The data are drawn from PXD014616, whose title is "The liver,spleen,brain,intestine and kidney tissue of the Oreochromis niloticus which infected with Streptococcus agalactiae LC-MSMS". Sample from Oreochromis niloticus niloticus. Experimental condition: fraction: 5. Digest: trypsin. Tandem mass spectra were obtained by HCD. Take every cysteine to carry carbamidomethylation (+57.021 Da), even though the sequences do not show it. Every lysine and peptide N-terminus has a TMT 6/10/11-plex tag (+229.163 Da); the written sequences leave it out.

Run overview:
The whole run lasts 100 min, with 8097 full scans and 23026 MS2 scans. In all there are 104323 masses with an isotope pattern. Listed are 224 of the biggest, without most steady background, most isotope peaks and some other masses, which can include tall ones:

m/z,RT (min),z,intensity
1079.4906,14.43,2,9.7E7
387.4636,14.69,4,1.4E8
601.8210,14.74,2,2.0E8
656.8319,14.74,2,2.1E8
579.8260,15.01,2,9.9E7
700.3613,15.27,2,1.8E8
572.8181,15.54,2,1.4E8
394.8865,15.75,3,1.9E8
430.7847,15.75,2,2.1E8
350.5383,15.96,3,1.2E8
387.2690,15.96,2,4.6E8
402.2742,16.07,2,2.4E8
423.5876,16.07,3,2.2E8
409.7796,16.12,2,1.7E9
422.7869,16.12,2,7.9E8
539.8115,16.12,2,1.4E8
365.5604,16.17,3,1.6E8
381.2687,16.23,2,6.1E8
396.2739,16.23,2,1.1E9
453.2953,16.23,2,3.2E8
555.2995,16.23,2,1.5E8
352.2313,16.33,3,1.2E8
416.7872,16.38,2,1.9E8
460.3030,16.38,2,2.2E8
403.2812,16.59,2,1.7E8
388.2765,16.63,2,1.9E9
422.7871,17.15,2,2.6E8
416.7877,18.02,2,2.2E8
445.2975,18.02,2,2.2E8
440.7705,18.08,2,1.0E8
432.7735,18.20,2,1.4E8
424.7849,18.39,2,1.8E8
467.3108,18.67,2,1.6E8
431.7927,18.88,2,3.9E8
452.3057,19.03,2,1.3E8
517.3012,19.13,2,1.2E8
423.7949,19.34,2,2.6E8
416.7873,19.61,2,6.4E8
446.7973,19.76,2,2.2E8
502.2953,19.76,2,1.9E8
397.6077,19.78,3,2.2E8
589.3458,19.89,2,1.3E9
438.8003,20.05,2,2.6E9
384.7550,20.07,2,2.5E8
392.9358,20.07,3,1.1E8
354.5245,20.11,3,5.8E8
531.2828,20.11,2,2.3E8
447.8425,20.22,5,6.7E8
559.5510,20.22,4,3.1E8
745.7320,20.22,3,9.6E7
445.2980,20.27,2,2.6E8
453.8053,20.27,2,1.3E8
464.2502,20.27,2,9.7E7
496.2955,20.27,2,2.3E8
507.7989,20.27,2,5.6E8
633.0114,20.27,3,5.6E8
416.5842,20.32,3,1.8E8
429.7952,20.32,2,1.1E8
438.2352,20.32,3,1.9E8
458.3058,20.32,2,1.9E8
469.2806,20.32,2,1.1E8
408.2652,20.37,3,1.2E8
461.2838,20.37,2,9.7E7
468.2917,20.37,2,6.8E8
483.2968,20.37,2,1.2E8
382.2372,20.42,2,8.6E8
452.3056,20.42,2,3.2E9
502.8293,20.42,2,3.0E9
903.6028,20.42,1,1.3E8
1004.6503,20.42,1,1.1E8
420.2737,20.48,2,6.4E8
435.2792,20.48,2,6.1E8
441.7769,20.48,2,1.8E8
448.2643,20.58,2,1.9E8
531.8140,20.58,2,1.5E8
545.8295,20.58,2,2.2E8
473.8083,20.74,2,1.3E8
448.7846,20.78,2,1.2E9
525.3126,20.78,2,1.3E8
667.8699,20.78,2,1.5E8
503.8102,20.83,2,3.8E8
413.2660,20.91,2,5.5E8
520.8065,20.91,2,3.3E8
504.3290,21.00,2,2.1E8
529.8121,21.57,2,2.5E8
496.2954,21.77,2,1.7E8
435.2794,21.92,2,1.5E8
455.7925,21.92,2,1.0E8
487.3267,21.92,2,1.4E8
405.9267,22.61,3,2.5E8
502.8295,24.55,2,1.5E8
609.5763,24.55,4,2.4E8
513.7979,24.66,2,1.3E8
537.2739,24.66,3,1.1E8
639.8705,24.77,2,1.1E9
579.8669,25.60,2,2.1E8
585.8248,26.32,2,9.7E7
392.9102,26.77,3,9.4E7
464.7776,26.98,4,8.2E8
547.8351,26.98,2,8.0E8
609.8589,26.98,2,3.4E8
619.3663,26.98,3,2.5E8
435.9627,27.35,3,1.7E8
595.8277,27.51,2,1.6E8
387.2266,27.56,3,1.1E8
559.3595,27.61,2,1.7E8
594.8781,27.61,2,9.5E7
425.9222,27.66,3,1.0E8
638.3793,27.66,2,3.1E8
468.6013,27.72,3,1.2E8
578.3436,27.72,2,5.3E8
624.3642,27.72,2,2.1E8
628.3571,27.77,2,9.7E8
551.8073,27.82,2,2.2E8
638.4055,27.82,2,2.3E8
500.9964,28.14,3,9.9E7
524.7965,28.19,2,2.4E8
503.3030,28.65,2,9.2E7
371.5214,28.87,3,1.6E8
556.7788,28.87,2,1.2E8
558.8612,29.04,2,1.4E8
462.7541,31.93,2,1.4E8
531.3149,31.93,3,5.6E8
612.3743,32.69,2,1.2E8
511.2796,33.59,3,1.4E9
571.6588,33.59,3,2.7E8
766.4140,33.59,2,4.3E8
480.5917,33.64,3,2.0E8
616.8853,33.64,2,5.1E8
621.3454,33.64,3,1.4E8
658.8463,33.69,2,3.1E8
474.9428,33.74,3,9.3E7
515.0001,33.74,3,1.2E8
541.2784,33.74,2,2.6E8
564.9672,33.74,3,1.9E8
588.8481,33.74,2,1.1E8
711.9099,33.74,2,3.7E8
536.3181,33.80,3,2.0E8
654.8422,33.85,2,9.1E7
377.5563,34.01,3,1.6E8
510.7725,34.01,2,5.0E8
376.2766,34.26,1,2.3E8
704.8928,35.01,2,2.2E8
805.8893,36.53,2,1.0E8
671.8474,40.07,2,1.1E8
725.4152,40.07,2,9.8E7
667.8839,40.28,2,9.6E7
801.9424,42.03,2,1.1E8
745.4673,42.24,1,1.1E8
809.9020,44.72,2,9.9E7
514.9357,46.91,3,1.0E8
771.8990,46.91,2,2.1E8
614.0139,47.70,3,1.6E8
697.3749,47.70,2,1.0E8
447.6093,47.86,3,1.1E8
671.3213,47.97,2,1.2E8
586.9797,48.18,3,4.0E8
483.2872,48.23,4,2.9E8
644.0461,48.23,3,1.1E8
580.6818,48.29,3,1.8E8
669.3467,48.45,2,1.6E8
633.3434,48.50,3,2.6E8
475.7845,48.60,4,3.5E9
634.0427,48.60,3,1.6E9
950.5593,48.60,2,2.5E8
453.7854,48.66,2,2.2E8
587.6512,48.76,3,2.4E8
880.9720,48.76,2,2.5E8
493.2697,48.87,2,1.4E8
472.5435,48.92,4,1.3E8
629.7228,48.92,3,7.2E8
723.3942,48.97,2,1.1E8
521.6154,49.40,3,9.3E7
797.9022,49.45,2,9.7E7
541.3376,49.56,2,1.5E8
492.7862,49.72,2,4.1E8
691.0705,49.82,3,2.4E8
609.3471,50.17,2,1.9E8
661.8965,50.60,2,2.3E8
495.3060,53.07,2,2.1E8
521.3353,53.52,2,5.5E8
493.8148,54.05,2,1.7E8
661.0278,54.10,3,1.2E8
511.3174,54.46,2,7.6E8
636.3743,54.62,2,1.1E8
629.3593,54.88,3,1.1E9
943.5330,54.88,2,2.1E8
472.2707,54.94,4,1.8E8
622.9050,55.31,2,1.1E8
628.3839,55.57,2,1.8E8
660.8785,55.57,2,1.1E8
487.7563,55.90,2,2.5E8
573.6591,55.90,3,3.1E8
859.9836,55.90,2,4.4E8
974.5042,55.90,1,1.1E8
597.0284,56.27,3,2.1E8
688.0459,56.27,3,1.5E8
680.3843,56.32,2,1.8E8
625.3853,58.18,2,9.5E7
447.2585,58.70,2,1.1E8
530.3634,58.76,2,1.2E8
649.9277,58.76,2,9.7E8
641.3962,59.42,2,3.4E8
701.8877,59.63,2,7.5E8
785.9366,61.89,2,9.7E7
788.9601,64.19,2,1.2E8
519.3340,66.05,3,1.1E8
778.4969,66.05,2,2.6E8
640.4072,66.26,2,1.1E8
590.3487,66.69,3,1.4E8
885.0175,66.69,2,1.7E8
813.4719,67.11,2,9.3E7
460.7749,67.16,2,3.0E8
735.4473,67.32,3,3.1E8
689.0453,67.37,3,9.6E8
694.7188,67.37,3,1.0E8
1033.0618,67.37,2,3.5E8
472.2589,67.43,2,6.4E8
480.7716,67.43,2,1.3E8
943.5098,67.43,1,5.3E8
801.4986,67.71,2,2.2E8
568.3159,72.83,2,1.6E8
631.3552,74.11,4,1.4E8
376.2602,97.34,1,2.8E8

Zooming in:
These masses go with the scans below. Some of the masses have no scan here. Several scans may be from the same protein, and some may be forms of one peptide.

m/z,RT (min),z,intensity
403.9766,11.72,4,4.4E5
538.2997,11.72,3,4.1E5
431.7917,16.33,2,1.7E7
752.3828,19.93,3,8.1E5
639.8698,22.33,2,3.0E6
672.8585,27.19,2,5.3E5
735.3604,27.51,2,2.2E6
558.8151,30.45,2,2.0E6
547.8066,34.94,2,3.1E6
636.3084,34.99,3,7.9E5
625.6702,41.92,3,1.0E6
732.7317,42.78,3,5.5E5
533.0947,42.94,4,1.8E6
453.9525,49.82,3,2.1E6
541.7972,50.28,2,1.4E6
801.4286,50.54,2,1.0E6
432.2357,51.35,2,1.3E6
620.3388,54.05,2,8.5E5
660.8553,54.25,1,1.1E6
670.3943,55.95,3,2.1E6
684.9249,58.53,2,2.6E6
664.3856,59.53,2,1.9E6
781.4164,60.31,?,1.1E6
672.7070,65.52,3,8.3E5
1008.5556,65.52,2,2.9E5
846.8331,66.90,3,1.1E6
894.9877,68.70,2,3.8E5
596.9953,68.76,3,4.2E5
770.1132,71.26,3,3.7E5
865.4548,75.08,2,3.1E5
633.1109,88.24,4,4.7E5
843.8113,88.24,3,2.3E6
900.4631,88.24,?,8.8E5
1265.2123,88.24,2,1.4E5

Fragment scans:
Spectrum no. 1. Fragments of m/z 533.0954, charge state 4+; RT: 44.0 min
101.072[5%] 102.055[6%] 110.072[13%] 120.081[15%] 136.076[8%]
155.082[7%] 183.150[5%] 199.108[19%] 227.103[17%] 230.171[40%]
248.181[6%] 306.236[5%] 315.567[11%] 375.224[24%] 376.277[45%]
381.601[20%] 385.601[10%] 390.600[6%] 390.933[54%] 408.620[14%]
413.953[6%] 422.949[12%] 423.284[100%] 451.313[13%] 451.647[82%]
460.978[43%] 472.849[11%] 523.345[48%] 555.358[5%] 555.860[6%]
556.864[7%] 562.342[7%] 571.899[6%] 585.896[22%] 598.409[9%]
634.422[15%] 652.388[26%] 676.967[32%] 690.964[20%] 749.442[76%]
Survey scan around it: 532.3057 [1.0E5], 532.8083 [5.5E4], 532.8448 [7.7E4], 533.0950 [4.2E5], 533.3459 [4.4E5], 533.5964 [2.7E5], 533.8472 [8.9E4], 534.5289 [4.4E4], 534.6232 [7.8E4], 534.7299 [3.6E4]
Match: KKPEPIPEFK
Confidence: 99%
From: NADPH--cytochrome P450 reductase (POR, I3KIU5)
What each peak is: [(102.06, "imm. E"), (120.08, "imm. F"), (199.11, "int. PE-CO"), (227.10, "int. PE"), (230.17, "cleaved tag"), (315.57, "b2³⁺"), (375.22, "y4²⁺"), (376.28, "y1"), (390.93, "b4³⁺"), (423.28, "b5³⁺"), (460.98, "b6³⁺"), (472.85, "b2²⁺"), (523.35, "y2"), (585.90, "b4²⁺"), (634.42, "b5²⁺"), (652.39, "y3"), (690.96, "b6²⁺"), (749.44, "y4")]

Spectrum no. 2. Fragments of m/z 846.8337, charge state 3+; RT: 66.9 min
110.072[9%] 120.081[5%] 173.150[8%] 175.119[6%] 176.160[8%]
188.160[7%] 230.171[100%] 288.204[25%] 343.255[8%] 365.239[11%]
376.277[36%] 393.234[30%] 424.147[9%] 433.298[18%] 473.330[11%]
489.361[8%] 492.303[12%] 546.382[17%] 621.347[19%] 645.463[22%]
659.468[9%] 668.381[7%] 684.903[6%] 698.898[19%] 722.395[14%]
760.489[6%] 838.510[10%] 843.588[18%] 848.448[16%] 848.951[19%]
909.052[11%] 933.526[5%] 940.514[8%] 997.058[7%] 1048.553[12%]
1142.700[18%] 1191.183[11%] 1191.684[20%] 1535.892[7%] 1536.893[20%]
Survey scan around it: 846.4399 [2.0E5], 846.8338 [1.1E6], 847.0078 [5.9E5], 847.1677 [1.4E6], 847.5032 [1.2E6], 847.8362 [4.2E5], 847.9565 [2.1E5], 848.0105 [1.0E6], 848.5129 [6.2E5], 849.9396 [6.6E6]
Match: YVETPYGKPSDALILGK
Confidence: 99%
From: S-methyl-5'-thioadenosine phosphorylase (MTAP, A0A669DRS7)
What each peak is: [(230.17, "cleaved tag"), (365.24, "a1"), (376.28, "y1"), (393.23, "b1"), (433.30, "y2"), (492.30, "b2"), (546.38, "y3"), (621.35, "b3"), (659.47, "y4"), (698.90, "b8²⁺"), (722.40, "b4"), (843.59, "y6"), (848.45, "b11²⁺"), (848.95, "b11²⁺ isotope"), (909.05, "y13²⁺"), (940.51, "b13²⁺"), (997.06, "b14²⁺"), (1142.70, "y9")]

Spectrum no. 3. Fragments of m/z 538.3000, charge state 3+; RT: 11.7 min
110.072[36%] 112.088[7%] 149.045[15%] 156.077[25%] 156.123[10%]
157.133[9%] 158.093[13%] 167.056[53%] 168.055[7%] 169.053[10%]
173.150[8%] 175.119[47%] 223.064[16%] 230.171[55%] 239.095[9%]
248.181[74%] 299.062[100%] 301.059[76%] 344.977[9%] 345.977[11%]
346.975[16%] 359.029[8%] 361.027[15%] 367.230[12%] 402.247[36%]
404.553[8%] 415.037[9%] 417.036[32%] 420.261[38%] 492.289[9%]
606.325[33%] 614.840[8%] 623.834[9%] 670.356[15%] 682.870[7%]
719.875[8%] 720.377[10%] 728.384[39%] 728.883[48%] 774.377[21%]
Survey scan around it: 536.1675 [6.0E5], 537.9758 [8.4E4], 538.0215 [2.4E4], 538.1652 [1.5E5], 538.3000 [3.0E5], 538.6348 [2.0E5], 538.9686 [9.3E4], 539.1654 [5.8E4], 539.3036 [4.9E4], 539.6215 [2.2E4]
Match: HKDQEDQVR
Confidence: 99%
From: Thymocyte selection associated family member 2 (THEMIS2, I3KH00)
What each peak is: [(110.07, "imm. H"), (112.09, "imm. R-NH3"), (158.09, "y1-NH3"), (175.12, "y1"), (230.17, "cleaved tag"), (367.23, "b1"), (402.25, "y3"), (420.26, "b3²⁺"), (606.33, "b6²⁺"), (623.83, "y8²⁺"), (670.36, "b7²⁺"), (774.38, "y6")]

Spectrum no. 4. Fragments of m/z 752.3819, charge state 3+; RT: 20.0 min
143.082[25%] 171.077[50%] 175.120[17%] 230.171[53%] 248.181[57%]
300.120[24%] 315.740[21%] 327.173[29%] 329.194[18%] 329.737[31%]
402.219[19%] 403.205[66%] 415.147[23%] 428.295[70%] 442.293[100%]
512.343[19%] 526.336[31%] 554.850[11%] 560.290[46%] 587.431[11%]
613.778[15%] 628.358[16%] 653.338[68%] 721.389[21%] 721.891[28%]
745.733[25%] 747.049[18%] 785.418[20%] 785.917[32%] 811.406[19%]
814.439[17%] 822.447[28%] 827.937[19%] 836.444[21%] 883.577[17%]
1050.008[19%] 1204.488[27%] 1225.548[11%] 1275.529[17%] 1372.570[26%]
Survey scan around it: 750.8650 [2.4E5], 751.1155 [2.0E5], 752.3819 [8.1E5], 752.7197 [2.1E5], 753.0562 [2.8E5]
Match: KAPQPAGGAGGEEEDGGGGR
Confidence: 90%
From: Tyrosine-protein kinase (ptk6b, A0A669CDC7)
What each peak is: [(175.12, "y1"), (230.17, "cleaved tag"), (329.74, "b2²⁺"), (403.21, "y5"), (442.29, "b4²⁺"), (526.34, "b6²⁺"), (554.85, "b7²⁺"), (587.43, "b1"), (883.58, "b4"), (1204.49, "y14"), (1275.53, "y15"), (1372.57, "y16")]

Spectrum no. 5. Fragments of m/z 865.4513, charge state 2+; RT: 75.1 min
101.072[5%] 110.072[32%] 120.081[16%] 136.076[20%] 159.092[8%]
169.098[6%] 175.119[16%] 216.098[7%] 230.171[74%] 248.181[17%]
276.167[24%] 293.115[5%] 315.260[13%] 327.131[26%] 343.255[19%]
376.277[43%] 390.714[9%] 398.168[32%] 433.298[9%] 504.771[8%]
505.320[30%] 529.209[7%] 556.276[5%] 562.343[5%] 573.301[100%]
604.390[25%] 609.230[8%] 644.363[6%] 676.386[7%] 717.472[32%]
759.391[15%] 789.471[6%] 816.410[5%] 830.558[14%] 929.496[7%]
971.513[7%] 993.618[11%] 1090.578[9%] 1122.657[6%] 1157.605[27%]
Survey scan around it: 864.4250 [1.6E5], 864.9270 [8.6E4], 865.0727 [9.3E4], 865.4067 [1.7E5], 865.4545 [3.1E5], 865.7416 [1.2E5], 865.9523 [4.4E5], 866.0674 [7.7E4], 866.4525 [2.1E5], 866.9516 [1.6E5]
Match: LWDDGIIDPAETR
Confidence: 99%
From: Methylcrotonoyl-CoA carboxylase beta chain, mitochondrial (TMEM8B, A0A669BN42)
What each peak is: [(159.09, "imm. W"), (175.12, "y1"), (230.17, "cleaved tag"), (276.17, "y2"), (315.26, "a1"), (343.26, "b1"), (556.28, "y5-NH3"), (573.30, "y5"), (644.36, "b3"), (759.39, "b4"), (816.41, "b5"), (929.50, "b6"), (971.51, "y9"), (1157.61, "b8")]

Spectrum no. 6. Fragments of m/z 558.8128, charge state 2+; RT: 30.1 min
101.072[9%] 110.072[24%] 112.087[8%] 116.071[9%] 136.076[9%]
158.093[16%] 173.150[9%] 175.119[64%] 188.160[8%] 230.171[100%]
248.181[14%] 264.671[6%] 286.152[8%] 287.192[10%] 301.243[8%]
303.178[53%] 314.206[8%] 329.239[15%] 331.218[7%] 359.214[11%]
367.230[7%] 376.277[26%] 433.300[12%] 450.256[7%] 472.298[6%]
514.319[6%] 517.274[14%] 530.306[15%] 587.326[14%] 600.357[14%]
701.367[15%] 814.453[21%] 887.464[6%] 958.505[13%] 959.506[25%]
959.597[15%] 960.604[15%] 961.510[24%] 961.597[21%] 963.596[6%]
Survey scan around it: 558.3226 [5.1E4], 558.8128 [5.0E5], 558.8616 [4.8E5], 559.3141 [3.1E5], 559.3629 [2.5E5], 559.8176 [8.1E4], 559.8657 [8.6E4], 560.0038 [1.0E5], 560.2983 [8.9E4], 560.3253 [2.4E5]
Match: EIDNLQR
Confidence: 90%
Other candidates: VVGDVDGAR, 5%
The evidence is split between these peptides.
From: Sarcolemma associated protein b (slmapb, I3KL58)
What each peak is (best match): [(101.07, "imm. Q"), (112.09, "imm. R-NH3"), (158.09, "y1-NH3"), (175.12, "y1"), (230.17, "cleaved tag"), (286.15, "y2-NH3"), (303.18, "y2"), (331.22, "a1"), (359.21, "b1"), (472.30, "b2"), (530.31, "y4"), (587.33, "b3"), (701.37, "b4"), (814.45, "b5")]

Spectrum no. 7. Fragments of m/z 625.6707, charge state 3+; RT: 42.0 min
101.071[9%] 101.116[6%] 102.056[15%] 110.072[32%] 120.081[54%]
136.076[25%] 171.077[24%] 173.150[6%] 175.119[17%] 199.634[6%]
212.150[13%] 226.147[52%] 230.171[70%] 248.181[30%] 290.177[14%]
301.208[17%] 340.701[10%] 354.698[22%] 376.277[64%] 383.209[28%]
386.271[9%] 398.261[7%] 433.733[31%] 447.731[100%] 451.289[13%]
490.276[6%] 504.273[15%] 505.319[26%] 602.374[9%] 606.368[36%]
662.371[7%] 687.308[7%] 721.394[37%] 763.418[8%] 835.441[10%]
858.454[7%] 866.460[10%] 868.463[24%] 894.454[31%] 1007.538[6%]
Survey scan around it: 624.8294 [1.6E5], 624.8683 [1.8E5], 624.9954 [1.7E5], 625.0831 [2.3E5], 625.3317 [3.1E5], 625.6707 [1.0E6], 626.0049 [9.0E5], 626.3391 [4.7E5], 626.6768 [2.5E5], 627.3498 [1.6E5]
Match: no peptide assigned

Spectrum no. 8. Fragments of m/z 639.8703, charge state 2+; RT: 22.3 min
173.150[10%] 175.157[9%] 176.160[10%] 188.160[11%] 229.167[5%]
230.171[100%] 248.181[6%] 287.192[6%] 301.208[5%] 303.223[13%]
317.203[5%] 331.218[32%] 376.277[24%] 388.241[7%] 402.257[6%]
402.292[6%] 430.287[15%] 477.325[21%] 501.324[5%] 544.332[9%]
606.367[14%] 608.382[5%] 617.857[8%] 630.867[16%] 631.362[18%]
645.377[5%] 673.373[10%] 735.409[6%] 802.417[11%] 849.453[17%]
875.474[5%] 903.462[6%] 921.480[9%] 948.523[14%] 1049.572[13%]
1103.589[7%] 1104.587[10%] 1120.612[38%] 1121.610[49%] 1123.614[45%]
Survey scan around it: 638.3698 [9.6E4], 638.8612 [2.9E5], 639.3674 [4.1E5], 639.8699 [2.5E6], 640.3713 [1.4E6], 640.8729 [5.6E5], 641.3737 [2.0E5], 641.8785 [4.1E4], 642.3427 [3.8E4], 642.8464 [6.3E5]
Match: TVNEETK
Confidence: 99%
From: ATPase family AAA domain containing 3A (ATAD3A, A0A669BND2)
What each peak is: [(230.17, "cleaved tag"), (303.22, "a1"), (331.22, "b1"), (376.28, "y1"), (402.29, "a2"), (430.29, "b2"), (477.33, "y2"), (544.33, "b3"), (606.37, "y3"), (630.87, "prec-H2O²⁺"), (631.36, "prec-NH3²⁺"), (645.38, "a4"), (673.37, "b4"), (735.41, "y4"), (802.42, "b5"), (849.45, "y5"), (875.47, "a6"), (903.46, "b6"), (948.52, "y6")]

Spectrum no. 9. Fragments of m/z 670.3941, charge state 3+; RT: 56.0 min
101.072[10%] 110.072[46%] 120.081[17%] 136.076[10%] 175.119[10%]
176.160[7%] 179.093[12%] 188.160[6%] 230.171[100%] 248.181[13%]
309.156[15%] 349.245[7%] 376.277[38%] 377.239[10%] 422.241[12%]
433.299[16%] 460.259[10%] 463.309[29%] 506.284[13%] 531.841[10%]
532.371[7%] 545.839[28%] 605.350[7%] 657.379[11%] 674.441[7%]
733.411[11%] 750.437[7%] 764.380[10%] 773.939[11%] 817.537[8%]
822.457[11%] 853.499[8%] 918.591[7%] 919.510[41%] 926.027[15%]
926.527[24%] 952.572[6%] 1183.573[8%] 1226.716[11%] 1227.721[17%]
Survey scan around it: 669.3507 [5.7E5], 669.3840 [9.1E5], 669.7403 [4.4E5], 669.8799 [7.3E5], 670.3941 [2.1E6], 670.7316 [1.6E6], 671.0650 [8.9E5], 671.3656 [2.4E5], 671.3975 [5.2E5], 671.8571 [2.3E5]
Match: FEVQKPPFDSK
Confidence: 99%
From: NADPH--cytochrome P450 reductase (POR, I3KIU5)
What each peak is: [(101.07, "imm. Q"), (120.08, "imm. F"), (230.17, "cleaved tag"), (349.25, "a1"), (376.28, "y1"), (377.24, "b1"), (460.26, "y6²⁺"), (463.31, "y2"), (506.28, "b2"), (545.84, "b5²⁺"), (605.35, "b3"), (733.41, "b4"), (773.94, "b9²⁺"), (822.46, "y5"), (919.51, "y6")]

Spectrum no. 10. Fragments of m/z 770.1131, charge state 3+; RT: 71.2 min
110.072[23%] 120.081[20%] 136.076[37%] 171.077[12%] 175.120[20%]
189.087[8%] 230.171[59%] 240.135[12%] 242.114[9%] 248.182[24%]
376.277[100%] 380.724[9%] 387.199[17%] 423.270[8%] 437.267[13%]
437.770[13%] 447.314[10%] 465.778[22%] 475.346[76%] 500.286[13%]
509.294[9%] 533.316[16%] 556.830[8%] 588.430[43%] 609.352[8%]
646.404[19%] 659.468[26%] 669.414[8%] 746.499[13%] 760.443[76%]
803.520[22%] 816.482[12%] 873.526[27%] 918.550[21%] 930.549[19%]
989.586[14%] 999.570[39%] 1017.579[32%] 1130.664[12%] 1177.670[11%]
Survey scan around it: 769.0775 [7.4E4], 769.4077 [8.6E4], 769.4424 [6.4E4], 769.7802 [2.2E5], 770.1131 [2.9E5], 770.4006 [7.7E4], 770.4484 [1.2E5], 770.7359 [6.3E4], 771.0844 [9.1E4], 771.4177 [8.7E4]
Match: TTTLNIGSISTADGSALVK isolated at M+1
Confidence: 99%
From: Ribosomal RNA-processing protein 43 (EXOSC8, A0A669EEK8)
What each peak is: [(171.08, "int. ST-H2O"), (189.09, "int. ST"), (230.17, "cleaved tag"), (376.28, "y1"), (475.35, "y2"), (533.32, "b3"), (588.43, "y3"), (646.40, "b4"), (659.47, "y4"), (746.50, "y5"), (760.44, "b5"), (803.52, "y6"), (873.53, "b6"), (918.55, "y7"), (930.55, "b7"), (989.59, "y8"), (999.57, "b8-H2O"), (1017.58, "b8"), (1130.66, "b9"), (1177.67, "y10")]

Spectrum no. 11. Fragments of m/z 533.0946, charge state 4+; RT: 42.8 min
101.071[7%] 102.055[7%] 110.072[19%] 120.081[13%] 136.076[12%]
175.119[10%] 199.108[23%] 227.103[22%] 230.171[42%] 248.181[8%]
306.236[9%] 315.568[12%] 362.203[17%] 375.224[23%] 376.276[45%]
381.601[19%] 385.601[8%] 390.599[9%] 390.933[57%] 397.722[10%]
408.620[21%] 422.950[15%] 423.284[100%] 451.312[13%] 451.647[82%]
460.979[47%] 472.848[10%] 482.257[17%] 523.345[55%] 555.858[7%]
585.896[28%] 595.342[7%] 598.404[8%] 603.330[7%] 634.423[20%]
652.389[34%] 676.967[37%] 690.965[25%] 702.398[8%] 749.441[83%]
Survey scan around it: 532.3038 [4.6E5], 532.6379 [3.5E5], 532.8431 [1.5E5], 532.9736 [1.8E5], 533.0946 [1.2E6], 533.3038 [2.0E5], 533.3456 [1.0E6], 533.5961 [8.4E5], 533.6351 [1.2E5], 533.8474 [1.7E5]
Same precursor as scan 1. Shared peaks include scan 1's b5³⁺, b6²⁺, b6³⁺, y1, y2, y3, y4 and y4²⁺.
Match: KKPEPIPEFK
Confidence: 99%
From: NADPH--cytochrome P450 reductase (POR, I3KIU5)
What each peak is: [(102.06, "imm. E"), (120.08, "imm. F"), (199.11, "int. PE-CO"), (227.10, "int. PE"), (230.17, "cleaved tag"), (315.57, "b2³⁺"), (375.22, "y4²⁺"), (376.28, "y1"), (390.93, "b4³⁺"), (423.28, "b5³⁺"), (460.98, "b6³⁺"), (472.85, "b2²⁺"), (523.35, "y2"), (585.90, "b4²⁺"), (634.42, "b5²⁺"), (652.39, "y3"), (690.97, "b6²⁺"), (749.44, "y4")]

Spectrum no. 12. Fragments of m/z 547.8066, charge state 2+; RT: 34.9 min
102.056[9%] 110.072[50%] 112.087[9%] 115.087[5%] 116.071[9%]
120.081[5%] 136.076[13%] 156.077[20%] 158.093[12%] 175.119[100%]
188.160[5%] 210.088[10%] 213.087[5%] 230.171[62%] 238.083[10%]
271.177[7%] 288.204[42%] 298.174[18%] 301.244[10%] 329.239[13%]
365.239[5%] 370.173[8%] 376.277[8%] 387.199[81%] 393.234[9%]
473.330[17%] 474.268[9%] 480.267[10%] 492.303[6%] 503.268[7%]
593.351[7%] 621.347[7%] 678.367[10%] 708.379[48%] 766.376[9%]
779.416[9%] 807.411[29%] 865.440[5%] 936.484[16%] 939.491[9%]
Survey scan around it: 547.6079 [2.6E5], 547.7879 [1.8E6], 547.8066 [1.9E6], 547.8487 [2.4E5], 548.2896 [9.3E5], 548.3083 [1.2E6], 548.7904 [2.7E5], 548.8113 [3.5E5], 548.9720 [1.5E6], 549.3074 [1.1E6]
Match: VYEGEIR
Confidence: 99%
From: Xanthine dehydrogenase/oxidase (M1ZML5)
What each peak is: [(102.06, "imm. E"), (112.09, "imm. R-NH3"), (136.08, "imm. Y"), (158.09, "y1-NH3"), (175.12, "y1"), (230.17, "cleaved tag"), (271.18, "y2-NH3"), (288.20, "y2"), (301.24, "a1"), (329.24, "b1"), (474.27, "y4"), (492.30, "b2"), (593.35, "a3"), (621.35, "b3"), (678.37, "b4"), (766.38, "y6"), (779.42, "a5"), (807.41, "b5")]

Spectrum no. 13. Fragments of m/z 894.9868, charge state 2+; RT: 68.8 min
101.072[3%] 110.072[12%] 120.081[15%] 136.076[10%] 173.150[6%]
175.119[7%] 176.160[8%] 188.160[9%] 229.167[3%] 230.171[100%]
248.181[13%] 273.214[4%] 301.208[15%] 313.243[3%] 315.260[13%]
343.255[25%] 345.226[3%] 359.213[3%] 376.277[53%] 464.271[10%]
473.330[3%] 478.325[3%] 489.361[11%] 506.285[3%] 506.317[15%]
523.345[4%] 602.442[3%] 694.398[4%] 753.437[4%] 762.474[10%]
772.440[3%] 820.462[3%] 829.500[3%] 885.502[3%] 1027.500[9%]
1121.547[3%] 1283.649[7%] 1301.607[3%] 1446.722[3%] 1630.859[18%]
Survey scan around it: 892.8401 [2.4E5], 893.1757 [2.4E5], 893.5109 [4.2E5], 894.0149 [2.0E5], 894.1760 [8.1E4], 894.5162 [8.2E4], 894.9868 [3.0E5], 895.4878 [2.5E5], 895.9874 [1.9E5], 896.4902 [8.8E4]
Match: LYTSMSDCLIK
Confidence: 99%
From: Mitochondrial glutamate carrier 1 (slc25a22a, A0A669BSY4)
What each peak is: [(136.08, "imm. Y"), (230.17, "cleaved tag"), (315.26, "a1"), (343.26, "b1"), (376.28, "y1"), (478.33, "a2"), (489.36, "y2"), (506.32, "b2"), (602.44, "y3"), (694.40, "b4"), (762.47, "y4"), (1027.50, "b7"), (1283.65, "y9"), (1446.72, "y10")]

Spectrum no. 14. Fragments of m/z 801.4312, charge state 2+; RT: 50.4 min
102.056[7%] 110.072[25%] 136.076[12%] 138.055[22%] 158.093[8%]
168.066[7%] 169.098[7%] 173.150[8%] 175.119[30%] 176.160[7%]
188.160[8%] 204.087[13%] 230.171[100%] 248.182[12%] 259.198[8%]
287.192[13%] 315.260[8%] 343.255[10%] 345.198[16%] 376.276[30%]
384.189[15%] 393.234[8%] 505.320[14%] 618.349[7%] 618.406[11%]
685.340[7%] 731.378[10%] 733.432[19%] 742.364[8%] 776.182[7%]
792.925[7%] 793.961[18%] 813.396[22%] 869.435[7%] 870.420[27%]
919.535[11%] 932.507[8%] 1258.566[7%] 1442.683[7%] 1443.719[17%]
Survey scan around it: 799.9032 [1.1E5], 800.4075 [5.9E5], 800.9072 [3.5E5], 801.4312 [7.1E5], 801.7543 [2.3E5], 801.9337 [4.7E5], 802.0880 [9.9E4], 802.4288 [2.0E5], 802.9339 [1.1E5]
Match: GPFSLNSPATPER
Confidence: 90%
From: Xanthine dehydrogenase/oxidase (M1ZML5)
What each peak is: [(102.06, "imm. E"), (158.09, "y1-NH3"), (175.12, "y1"), (230.17, "cleaved tag"), (259.20, "a1"), (287.19, "b1"), (384.19, "y3-NH3"), (618.35, "b4"), (792.93, "prec-NH3²⁺"), (932.51, "b7")]

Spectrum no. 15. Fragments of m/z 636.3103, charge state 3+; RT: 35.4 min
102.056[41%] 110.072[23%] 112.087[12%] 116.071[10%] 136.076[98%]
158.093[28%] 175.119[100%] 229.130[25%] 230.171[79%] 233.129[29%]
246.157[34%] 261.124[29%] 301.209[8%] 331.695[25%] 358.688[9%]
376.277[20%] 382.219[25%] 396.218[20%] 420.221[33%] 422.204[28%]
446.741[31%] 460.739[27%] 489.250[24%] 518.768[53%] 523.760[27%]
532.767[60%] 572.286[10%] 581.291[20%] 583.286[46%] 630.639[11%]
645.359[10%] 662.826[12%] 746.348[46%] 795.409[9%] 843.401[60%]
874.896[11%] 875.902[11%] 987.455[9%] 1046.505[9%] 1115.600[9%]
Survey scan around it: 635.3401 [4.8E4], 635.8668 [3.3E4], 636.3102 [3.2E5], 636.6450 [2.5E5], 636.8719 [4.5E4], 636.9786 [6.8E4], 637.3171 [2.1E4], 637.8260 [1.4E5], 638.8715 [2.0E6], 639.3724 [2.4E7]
Match: RFEEEGSPYYSSAR
Confidence: 99%
From: Methylcrotonoyl-CoA carboxylase beta chain, mitochondrial (TMEM8B, A0A669BN42)
What each peak is: [(102.06, "imm. E"), (112.09, "imm. R-NH3"), (136.08, "imm. Y"), (158.09, "y1-NH3"), (175.12, "y1"), (229.13, "y2-NH3"), (230.17, "cleaved tag"), (233.13, "int. PY-CO"), (246.16, "y2"), (261.12, "int. PY"), (331.70, "b3²⁺"), (396.22, "b4²⁺"), (420.22, "y4"), (422.20, "y7²⁺"), (460.74, "b5²⁺"), (489.25, "b6²⁺"), (523.76, "b7-H2O²⁺"), (532.77, "b7²⁺"), (572.29, "b8-H2O²⁺"), (581.29, "b8²⁺"), (583.29, "y5"), (630.64, "prec-NH3³⁺"), (645.36, "b3-NH3"), (662.83, "b9²⁺"), (746.35, "y6"), (843.40, "y7"), (987.46, "y9"), (1046.51, "b7-H2O")]

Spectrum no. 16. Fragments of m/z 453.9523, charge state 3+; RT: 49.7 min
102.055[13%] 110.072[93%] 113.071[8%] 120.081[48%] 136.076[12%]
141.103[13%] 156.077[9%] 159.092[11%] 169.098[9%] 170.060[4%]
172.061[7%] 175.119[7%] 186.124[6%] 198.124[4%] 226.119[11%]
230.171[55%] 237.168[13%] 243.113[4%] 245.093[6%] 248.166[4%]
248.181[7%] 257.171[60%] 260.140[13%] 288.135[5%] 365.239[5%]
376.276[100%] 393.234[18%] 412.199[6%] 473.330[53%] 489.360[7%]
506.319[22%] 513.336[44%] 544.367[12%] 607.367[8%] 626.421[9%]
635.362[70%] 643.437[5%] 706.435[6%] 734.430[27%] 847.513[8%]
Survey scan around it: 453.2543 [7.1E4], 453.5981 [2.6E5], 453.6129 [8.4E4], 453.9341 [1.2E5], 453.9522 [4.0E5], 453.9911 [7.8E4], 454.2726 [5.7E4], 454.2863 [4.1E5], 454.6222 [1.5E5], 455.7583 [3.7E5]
Match: YLEVLHK
Confidence: 99%
From: Xanthine dehydrogenase/oxidase (M1ZML5)
What each peak is: [(102.06, "imm. E"), (110.07, "imm. H"), (136.08, "imm. Y"), (230.17, "cleaved tag"), (257.17, "y2²⁺"), (365.24, "a1"), (376.28, "y1"), (393.23, "b1"), (506.32, "b2"), (513.34, "y2"), (607.37, "a3"), (626.42, "y3"), (635.36, "b3"), (706.44, "a4"), (734.43, "b4"), (847.51, "b5")]

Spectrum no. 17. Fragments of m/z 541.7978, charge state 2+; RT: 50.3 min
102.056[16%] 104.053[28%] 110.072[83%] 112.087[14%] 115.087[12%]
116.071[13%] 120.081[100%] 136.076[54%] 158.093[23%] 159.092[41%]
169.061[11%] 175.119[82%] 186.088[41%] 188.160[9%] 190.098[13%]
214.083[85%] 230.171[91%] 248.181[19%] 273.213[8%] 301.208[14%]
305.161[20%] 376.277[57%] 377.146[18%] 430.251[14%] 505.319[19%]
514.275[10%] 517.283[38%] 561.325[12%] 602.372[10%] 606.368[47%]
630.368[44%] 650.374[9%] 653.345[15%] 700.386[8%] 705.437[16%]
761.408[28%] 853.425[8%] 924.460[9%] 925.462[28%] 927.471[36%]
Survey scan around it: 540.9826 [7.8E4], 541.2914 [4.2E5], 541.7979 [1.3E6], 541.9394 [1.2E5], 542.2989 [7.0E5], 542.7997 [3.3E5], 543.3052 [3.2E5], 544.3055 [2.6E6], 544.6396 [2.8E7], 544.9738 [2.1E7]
Match: AESLMFR
Confidence: 99%
From: S-methyl-5'-thioadenosine phosphorylase (MTAP, A0A669DRS7)
What each peak is: [(102.06, "imm. E"), (104.05, "imm. M"), (112.09, "imm. R-NH3"), (120.08, "imm. F"), (158.09, "y1-NH3"), (175.12, "y1"), (230.17, "cleaved tag"), (273.21, "a1"), (301.21, "b1"), (305.16, "y2-NH3"), (430.25, "b2"), (517.28, "b3"), (602.37, "a4"), (630.37, "b4"), (653.35, "y5"), (761.41, "b5")]

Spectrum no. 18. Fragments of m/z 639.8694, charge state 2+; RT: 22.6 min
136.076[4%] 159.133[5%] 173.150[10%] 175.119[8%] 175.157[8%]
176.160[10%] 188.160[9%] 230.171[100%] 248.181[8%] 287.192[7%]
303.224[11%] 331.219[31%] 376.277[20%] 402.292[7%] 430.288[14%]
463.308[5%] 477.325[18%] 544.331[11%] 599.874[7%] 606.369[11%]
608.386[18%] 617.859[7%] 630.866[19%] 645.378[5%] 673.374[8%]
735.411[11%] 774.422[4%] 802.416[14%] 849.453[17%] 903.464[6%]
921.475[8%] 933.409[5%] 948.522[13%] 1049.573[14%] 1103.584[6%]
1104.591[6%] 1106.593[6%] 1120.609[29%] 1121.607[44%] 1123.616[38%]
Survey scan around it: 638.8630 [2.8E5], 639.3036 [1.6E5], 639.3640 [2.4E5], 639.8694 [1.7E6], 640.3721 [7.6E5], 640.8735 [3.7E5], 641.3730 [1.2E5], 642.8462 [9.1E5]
Same precursor as scan 8 and at about the same time. The peaks in common include scan 8's b5, b6, y1, y2, y3, y4, y5 and y6.
Match: TVNEETK
Confidence: 99%
From: ATPase family AAA domain containing 3A (ATAD3A, A0A669BND2)
What each peak is: [(230.17, "cleaved tag"), (303.22, "a1"), (331.22, "b1"), (376.28, "y1"), (402.29, "a2"), (430.29, "b2"), (477.33, "y2"), (544.33, "b3"), (606.37, "y3"), (630.87, "prec-H2O²⁺"), (645.38, "a4"), (673.37, "b4"), (735.41, "y4"), (774.42, "a5"), (802.42, "b5"), (849.45, "y5"), (903.46, "b6"), (948.52, "y6")]

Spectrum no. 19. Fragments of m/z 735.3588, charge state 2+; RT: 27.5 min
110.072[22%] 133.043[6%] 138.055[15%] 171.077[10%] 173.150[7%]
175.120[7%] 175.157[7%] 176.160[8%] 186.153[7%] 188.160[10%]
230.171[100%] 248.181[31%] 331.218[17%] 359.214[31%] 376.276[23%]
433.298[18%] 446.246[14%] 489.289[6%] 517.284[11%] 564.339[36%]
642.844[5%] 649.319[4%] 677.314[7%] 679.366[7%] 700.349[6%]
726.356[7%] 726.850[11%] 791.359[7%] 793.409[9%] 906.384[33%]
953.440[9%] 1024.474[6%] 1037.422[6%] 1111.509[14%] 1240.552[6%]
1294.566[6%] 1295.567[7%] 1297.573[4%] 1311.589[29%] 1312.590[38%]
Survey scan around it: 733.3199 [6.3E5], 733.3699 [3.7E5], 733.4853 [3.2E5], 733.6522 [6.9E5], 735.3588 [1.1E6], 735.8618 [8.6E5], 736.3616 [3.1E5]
Match: ESACNDMGK
Confidence: 99%
From: Protein C10 (C12orf57, I3JER5)
What each peak is: [(133.04, "imm. C(cam)"), (230.17, "cleaved tag"), (331.22, "a1"), (359.21, "b1"), (376.28, "y1"), (433.30, "y2"), (446.25, "b2"), (489.29, "a3"), (517.28, "b3"), (564.34, "y3"), (649.32, "a4"), (677.31, "b4"), (679.37, "y4"), (726.36, "prec-H2O²⁺"), (726.85, "prec-NH3²⁺"), (791.36, "b5"), (793.41, "y5"), (906.38, "b6"), (953.44, "y6"), (1024.47, "y7"), (1037.42, "b7"), (1111.51, "y8")]

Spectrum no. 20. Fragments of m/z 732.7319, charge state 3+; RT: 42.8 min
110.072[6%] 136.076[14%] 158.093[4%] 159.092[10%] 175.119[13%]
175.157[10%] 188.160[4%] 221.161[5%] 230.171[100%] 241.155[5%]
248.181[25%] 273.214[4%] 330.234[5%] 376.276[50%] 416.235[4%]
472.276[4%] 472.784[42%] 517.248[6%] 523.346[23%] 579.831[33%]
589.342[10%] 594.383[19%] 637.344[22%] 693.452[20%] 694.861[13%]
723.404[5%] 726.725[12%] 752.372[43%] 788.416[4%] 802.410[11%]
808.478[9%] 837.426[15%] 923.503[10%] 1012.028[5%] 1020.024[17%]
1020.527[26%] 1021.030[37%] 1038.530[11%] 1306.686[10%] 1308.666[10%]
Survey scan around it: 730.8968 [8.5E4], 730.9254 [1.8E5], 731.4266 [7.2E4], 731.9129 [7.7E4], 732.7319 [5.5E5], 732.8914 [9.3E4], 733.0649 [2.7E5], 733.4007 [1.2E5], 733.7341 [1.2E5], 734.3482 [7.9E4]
Match: QNKDVDDDDVAFK
Confidence: 99%
From: Translation machinery associated 7 homolog (tma7, A0A669B697)
What each peak is: [(230.17, "cleaved tag"), (330.23, "a1"), (376.28, "y1"), (472.28, "b2"), (472.78, "b4²⁺"), (523.35, "y2"), (579.83, "b6²⁺"), (594.38, "y3"), (637.34, "b7²⁺"), (693.45, "y4"), (694.86, "b8²⁺"), (726.73, "prec-H2O³⁺"), (752.37, "b9²⁺"), (808.48, "y5"), (837.43, "b11²⁺"), (923.50, "y6"), (1020.53, "y7-H2O"), (1038.53, "y7")]

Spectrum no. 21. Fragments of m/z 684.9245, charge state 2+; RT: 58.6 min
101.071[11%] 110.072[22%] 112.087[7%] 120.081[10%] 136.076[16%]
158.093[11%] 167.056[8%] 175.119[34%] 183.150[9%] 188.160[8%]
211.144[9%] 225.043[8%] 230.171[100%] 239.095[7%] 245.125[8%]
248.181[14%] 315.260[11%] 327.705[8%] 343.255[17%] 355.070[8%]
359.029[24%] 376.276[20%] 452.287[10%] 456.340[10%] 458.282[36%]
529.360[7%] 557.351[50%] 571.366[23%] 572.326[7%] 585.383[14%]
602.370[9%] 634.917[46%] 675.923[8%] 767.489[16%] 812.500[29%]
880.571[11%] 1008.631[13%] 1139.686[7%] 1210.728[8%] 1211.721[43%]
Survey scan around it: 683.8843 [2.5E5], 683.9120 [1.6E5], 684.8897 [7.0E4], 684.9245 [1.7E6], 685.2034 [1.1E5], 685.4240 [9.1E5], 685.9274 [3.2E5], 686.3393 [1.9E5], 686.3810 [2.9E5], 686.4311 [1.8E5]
Match: not identified

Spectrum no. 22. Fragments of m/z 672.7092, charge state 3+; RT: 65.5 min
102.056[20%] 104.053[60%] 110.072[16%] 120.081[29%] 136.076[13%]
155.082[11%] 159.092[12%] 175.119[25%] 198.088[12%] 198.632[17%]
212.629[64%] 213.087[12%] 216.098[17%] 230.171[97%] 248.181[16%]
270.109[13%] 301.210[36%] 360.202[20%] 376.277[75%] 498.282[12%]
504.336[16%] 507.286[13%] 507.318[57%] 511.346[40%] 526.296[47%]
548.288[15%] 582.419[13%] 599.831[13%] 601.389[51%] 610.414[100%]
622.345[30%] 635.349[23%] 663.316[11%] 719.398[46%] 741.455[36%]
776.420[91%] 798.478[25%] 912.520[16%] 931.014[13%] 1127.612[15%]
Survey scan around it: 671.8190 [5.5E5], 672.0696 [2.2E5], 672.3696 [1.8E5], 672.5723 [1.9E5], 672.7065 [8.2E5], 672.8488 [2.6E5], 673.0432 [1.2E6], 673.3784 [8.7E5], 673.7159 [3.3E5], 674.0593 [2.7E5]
Match: APLVMGNTNIGPDMK
Confidence: 99%
From: Xanthine dehydrogenase/oxidase (M1ZML5)
What each peak is: [(104.05, "imm. M"), (155.08, "int. GP"), (198.09, "int. NT-H2O"), (213.09, "int. PD"), (216.10, "int. NT"), (230.17, "cleaved tag"), (270.11, "int. GPD"), (301.21, "b1"), (360.20, "y4²⁺"), (376.28, "y1"), (507.32, "y2"), (511.35, "b3"), (582.42, "a4"), (610.41, "b4"), (622.35, "y3"), (719.40, "y4"), (741.46, "b5"), (776.42, "y5"), (798.48, "b6"), (912.52, "b7"), (1127.61, "b9")]

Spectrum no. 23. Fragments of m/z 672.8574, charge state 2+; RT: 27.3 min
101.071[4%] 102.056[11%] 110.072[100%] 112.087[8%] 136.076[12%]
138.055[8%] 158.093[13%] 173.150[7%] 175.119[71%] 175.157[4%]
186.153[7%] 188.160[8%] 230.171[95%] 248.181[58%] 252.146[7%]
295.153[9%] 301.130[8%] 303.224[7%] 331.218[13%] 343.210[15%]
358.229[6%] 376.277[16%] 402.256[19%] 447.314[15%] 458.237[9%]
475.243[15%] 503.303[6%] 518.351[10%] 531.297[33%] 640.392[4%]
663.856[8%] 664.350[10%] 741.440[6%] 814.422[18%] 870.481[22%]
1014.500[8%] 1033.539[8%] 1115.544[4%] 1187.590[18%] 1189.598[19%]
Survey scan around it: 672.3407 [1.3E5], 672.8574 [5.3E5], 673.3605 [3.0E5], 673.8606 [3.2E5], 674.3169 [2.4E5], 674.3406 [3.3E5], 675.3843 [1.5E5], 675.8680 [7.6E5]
Match: TAEPLEYHR
Confidence: 99%
From: Ribosomal RNA-processing protein 43 (EXOSC8, A0A669EEK8)
What each peak is: [(102.06, "imm. E"), (110.07, "imm. H"), (112.09, "imm. R-NH3"), (136.08, "imm. Y"), (158.09, "y1-NH3"), (175.12, "y1"), (230.17, "cleaved tag"), (295.15, "y2-NH3"), (301.13, "int. YH"), (303.22, "a1"), (331.22, "b1"), (402.26, "b2"), (475.24, "y3"), (503.30, "a3"), (531.30, "b3"), (663.86, "prec-H2O²⁺"), (664.35, "prec-NH3²⁺"), (741.44, "b5"), (814.42, "y6"), (870.48, "b6"), (1014.50, "y8"), (1033.54, "b7")]

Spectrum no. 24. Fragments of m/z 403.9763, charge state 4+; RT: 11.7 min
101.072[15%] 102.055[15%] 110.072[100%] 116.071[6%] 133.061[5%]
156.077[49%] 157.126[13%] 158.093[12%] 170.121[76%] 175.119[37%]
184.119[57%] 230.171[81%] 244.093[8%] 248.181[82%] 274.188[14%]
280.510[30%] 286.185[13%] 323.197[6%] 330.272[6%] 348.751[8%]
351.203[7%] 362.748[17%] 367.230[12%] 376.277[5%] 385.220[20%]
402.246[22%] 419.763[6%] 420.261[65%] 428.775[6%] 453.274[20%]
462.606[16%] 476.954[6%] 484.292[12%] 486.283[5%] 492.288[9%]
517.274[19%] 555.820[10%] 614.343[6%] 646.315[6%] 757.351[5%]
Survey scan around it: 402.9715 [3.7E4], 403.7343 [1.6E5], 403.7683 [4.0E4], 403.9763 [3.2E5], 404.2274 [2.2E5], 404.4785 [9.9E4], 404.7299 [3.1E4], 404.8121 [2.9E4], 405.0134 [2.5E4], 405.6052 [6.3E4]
Same neutral mass as scan 3, at another charge and at about the same time. Shared peaks include scan 3's b1, b3²⁺, y1 and y3.
Match: HKDQEDQVR
Confidence: 99%
From: Thymocyte selection associated family member 2 (THEMIS2, I3KH00)
What each peak is: [(101.07, "imm. Q"), (102.06, "imm. E"), (110.07, "imm. H"), (158.09, "y1-NH3"), (175.12, "y1"), (184.12, "b1²⁺"), (230.17, "cleaved tag"), (244.09, "int. DQ"), (274.19, "y2"), (280.51, "b3³⁺"), (323.20, "b4³⁺"), (362.75, "b2²⁺"), (367.23, "b1"), (385.22, "y3-NH3"), (402.25, "y3"), (420.26, "b3²⁺"), (484.29, "b4²⁺"), (517.27, "y4"), (646.32, "y5"), (757.35, "y6-NH3")]

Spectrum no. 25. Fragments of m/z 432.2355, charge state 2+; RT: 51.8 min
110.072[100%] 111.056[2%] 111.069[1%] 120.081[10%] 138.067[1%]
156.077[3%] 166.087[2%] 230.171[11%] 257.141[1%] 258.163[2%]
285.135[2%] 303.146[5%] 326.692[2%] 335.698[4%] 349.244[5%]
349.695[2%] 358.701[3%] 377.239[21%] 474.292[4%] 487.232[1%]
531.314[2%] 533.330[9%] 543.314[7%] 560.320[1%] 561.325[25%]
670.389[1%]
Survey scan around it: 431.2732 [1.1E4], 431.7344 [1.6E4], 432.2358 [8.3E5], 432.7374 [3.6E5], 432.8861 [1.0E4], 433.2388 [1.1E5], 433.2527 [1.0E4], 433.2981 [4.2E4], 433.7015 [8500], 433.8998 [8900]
Match: not identified

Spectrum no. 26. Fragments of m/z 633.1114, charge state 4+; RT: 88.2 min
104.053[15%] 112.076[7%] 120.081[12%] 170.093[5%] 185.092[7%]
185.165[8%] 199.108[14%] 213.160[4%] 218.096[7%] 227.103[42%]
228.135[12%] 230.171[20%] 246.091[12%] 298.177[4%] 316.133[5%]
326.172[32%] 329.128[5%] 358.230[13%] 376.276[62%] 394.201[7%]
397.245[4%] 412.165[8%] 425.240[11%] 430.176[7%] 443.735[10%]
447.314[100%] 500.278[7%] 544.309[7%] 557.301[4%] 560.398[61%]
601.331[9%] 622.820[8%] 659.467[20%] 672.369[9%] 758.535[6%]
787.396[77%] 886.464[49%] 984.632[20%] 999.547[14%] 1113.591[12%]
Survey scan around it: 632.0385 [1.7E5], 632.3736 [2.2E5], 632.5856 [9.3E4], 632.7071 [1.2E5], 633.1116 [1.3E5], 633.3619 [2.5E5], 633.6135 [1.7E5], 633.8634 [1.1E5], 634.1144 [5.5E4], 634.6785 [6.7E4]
Match: QWGADVINMTTVPEVVLAK
Confidence: 99%
From: S-methyl-5'-thioadenosine phosphorylase (MTAP, A0A669DRS7)
What each peak is: [(104.05, "imm. M"), (185.17, "int. VI-CO"), (199.11, "int. PE-CO"), (213.16, "int. VI"), (218.10, "int. NM-CO"), (227.10, "int. PE"), (228.14, "int. IN"), (230.17, "cleaved tag"), (246.09, "int. NM"), (298.18, "int. TVP"), (326.17, "int. VPE"), (358.23, "b1"), (376.28, "y1"), (425.24, "int. VPEV"), (430.18, "int. WGAD"), (447.31, "y2"), (544.31, "b2"), (560.40, "y3"), (601.33, "b3"), (659.47, "y4"), (672.37, "b4"), (758.54, "y5"), (787.40, "b5"), (886.46, "b6"), (984.63, "y7"), (999.55, "b7"), (1113.59, "b8")]

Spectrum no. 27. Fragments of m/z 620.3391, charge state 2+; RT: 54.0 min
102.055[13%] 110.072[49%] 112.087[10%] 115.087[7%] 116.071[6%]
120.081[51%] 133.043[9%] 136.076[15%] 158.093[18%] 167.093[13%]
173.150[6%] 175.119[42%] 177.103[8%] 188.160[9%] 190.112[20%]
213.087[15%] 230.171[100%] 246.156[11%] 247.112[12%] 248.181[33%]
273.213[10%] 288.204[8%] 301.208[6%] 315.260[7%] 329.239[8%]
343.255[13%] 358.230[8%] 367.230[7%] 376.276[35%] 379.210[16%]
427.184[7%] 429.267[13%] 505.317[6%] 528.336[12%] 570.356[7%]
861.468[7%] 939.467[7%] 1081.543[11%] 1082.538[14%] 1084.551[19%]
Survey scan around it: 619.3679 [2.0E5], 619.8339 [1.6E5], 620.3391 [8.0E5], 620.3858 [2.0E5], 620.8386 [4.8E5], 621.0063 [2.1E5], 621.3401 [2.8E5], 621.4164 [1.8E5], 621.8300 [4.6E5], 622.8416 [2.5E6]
Match: AGAVFGEGFR
Confidence: 99%
From: ATPase family AAA domain containing 3A (ATAD3A, A0A669BND2)
What each peak is: [(102.06, "imm. E"), (112.09, "imm. R-NH3"), (120.08, "imm. F"), (158.09, "y1-NH3"), (175.12, "y1"), (230.17, "cleaved tag"), (273.21, "a1"), (301.21, "b1"), (358.23, "b2"), (379.21, "y3"), (429.27, "b3"), (528.34, "b4"), (861.47, "b7"), (939.47, "y9")]

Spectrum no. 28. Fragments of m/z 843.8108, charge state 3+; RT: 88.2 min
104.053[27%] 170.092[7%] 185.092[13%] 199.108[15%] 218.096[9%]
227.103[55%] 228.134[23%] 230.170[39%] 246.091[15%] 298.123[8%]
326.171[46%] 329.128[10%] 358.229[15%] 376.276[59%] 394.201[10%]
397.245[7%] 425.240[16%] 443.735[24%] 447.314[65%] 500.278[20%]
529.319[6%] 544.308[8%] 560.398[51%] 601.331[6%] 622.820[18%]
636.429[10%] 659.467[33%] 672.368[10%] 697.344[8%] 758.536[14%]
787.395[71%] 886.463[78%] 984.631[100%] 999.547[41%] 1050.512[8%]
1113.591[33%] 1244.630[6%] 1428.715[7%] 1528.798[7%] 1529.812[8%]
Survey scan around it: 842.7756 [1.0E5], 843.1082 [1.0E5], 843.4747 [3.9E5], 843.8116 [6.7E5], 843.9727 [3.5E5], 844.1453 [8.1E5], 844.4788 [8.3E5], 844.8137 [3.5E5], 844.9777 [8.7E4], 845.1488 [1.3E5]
Same neutral mass as scan 26, in a different charge state and at about the same time. Recurring here: scan 26's b7, b8, y1, y2, y3, y4, y5 and y7.
Match: QWGADVINMTTVPEVVLAK
Confidence: 99%
From: S-methyl-5'-thioadenosine phosphorylase (MTAP, A0A669DRS7)
What each peak is: [(104.05, "imm. M"), (199.11, "int. PE-CO"), (218.10, "int. NM-CO"), (227.10, "int. PE"), (228.13, "int. IN"), (230.17, "cleaved tag"), (246.09, "int. NM"), (326.17, "int. VPE"), (358.23, "b1"), (376.28, "y1"), (425.24, "int. VPEV"), (447.31, "y2"), (544.31, "b2"), (560.40, "y3"), (601.33, "b3"), (659.47, "y4"), (672.37, "b4"), (758.54, "y5"), (787.40, "b5"), (886.46, "b6"), (984.63, "y7"), (999.55, "b7"), (1113.59, "b8"), (1244.63, "b9"), (1428.72, "b11-H2O")]

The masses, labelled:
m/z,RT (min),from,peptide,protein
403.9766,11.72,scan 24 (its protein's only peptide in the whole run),HKDQEDQVR,THEMIS2 (rests on one peptide)
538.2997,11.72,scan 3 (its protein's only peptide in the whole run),HKDQEDQVR,THEMIS2 (rests on one peptide)
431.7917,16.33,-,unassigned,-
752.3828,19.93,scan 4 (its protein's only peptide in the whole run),KAPQPAGGAGGEEEDGGGGR,ptk6b (rests on one peptide)
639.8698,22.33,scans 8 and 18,TVNEETK,ATAD3A
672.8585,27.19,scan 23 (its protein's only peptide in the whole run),TAEPLEYHR,EXOSC8 (rests on one peptide)
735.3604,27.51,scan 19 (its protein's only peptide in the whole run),ESACNDMGK,C12orf57 (rests on one peptide)
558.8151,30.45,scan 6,EIDNLQR,slmapb
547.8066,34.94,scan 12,VYEGEIR,Xanthine dehydrogenase/oxidase (M1ZML5)
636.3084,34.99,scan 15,RFEEEGSPYYSSAR,TMEM8B
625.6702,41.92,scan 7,unassigned,-
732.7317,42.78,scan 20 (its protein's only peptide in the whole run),QNKDVDDDDVAFK,tma7 (rests on one peptide)
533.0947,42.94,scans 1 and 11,KKPEPIPEFK,POR
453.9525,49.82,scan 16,YLEVLHK,Xanthine dehydrogenase/oxidase (M1ZML5)
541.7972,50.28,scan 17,AESLMFR,MTAP
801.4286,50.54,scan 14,GPFSLNSPATPER,Xanthine dehydrogenase/oxidase (M1ZML5)
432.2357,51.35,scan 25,unassigned,-
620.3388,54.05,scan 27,AGAVFGEGFR,ATAD3A
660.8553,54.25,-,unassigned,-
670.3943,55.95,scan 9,FEVQKPPFDSK,POR
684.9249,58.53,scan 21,unassigned,-
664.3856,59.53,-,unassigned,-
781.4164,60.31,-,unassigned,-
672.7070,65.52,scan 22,APLVMGNTNIGPDMK,Xanthine dehydrogenase/oxidase (M1ZML5)
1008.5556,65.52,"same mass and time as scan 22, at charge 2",APLVMGNTNIGPDMK,Xanthine dehydrogenase/oxidase (M1ZML5)
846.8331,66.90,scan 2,YVETPYGKPSDALILGK,MTAP
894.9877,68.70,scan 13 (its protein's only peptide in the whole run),LYTSMSDCLIK,slc25a22a (rests on one peptide)
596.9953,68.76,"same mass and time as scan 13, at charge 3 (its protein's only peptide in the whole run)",LYTSMSDCLIK,slc25a22a (rests on one peptide)
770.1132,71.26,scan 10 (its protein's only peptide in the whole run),TTTLNIGSISTADGSALVK isolated at M+1,EXOSC8 (rests on one peptide)
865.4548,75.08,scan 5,LWDDGIIDPAETR,TMEM8B
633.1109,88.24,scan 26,QWGADVINMTTVPEVVLAK,MTAP
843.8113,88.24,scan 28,QWGADVINMTTVPEVVLAK,MTAP
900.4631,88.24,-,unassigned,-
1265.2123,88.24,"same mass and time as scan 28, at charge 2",QWGADVINMTTVPEVVLAK,MTAP

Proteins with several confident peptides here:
- Scans 1, 9 and 11: 2 peptides of NADPH--cytochrome P450 reductase (POR, I3KIU5). These scans cover residues 49-58 and 273-283 of its 681 residues.
- Scans 2, 17, 26 and 28: 3 peptides of S-methyl-5'-thioadenosine phosphorylase (MTAP, A0A669DRS7). These scans cover residues 55-71 and 203-228 of its 305 residues.
- Scans 5 and 15: 2 peptides of Methylcrotonoyl-CoA carboxylase beta chain, mitochondrial (TMEM8B, A0A669BN42). These scans cover residues 518-544 of its 569 residues.
- Scans 8, 18 and 27: 2 peptides of ATPase family AAA domain containing 3A (ATAD3A, A0A669BND2). These scans cover residues 115-121 and 226-235 of its 665 residues.
- Scans 10 and 23: 2 peptides of Ribosomal RNA-processing protein 43 (EXOSC8, A0A669EEK8). These scans cover residues 20-28 and 47-65 of its 290 residues.
- Scans 12, 14, 16 and 22: 4 peptides of Xanthine dehydrogenase/oxidase (M1ZML5). These scans cover residues 260-274, 525-531, 731-737 and 1302-1314 of its 1342 residues.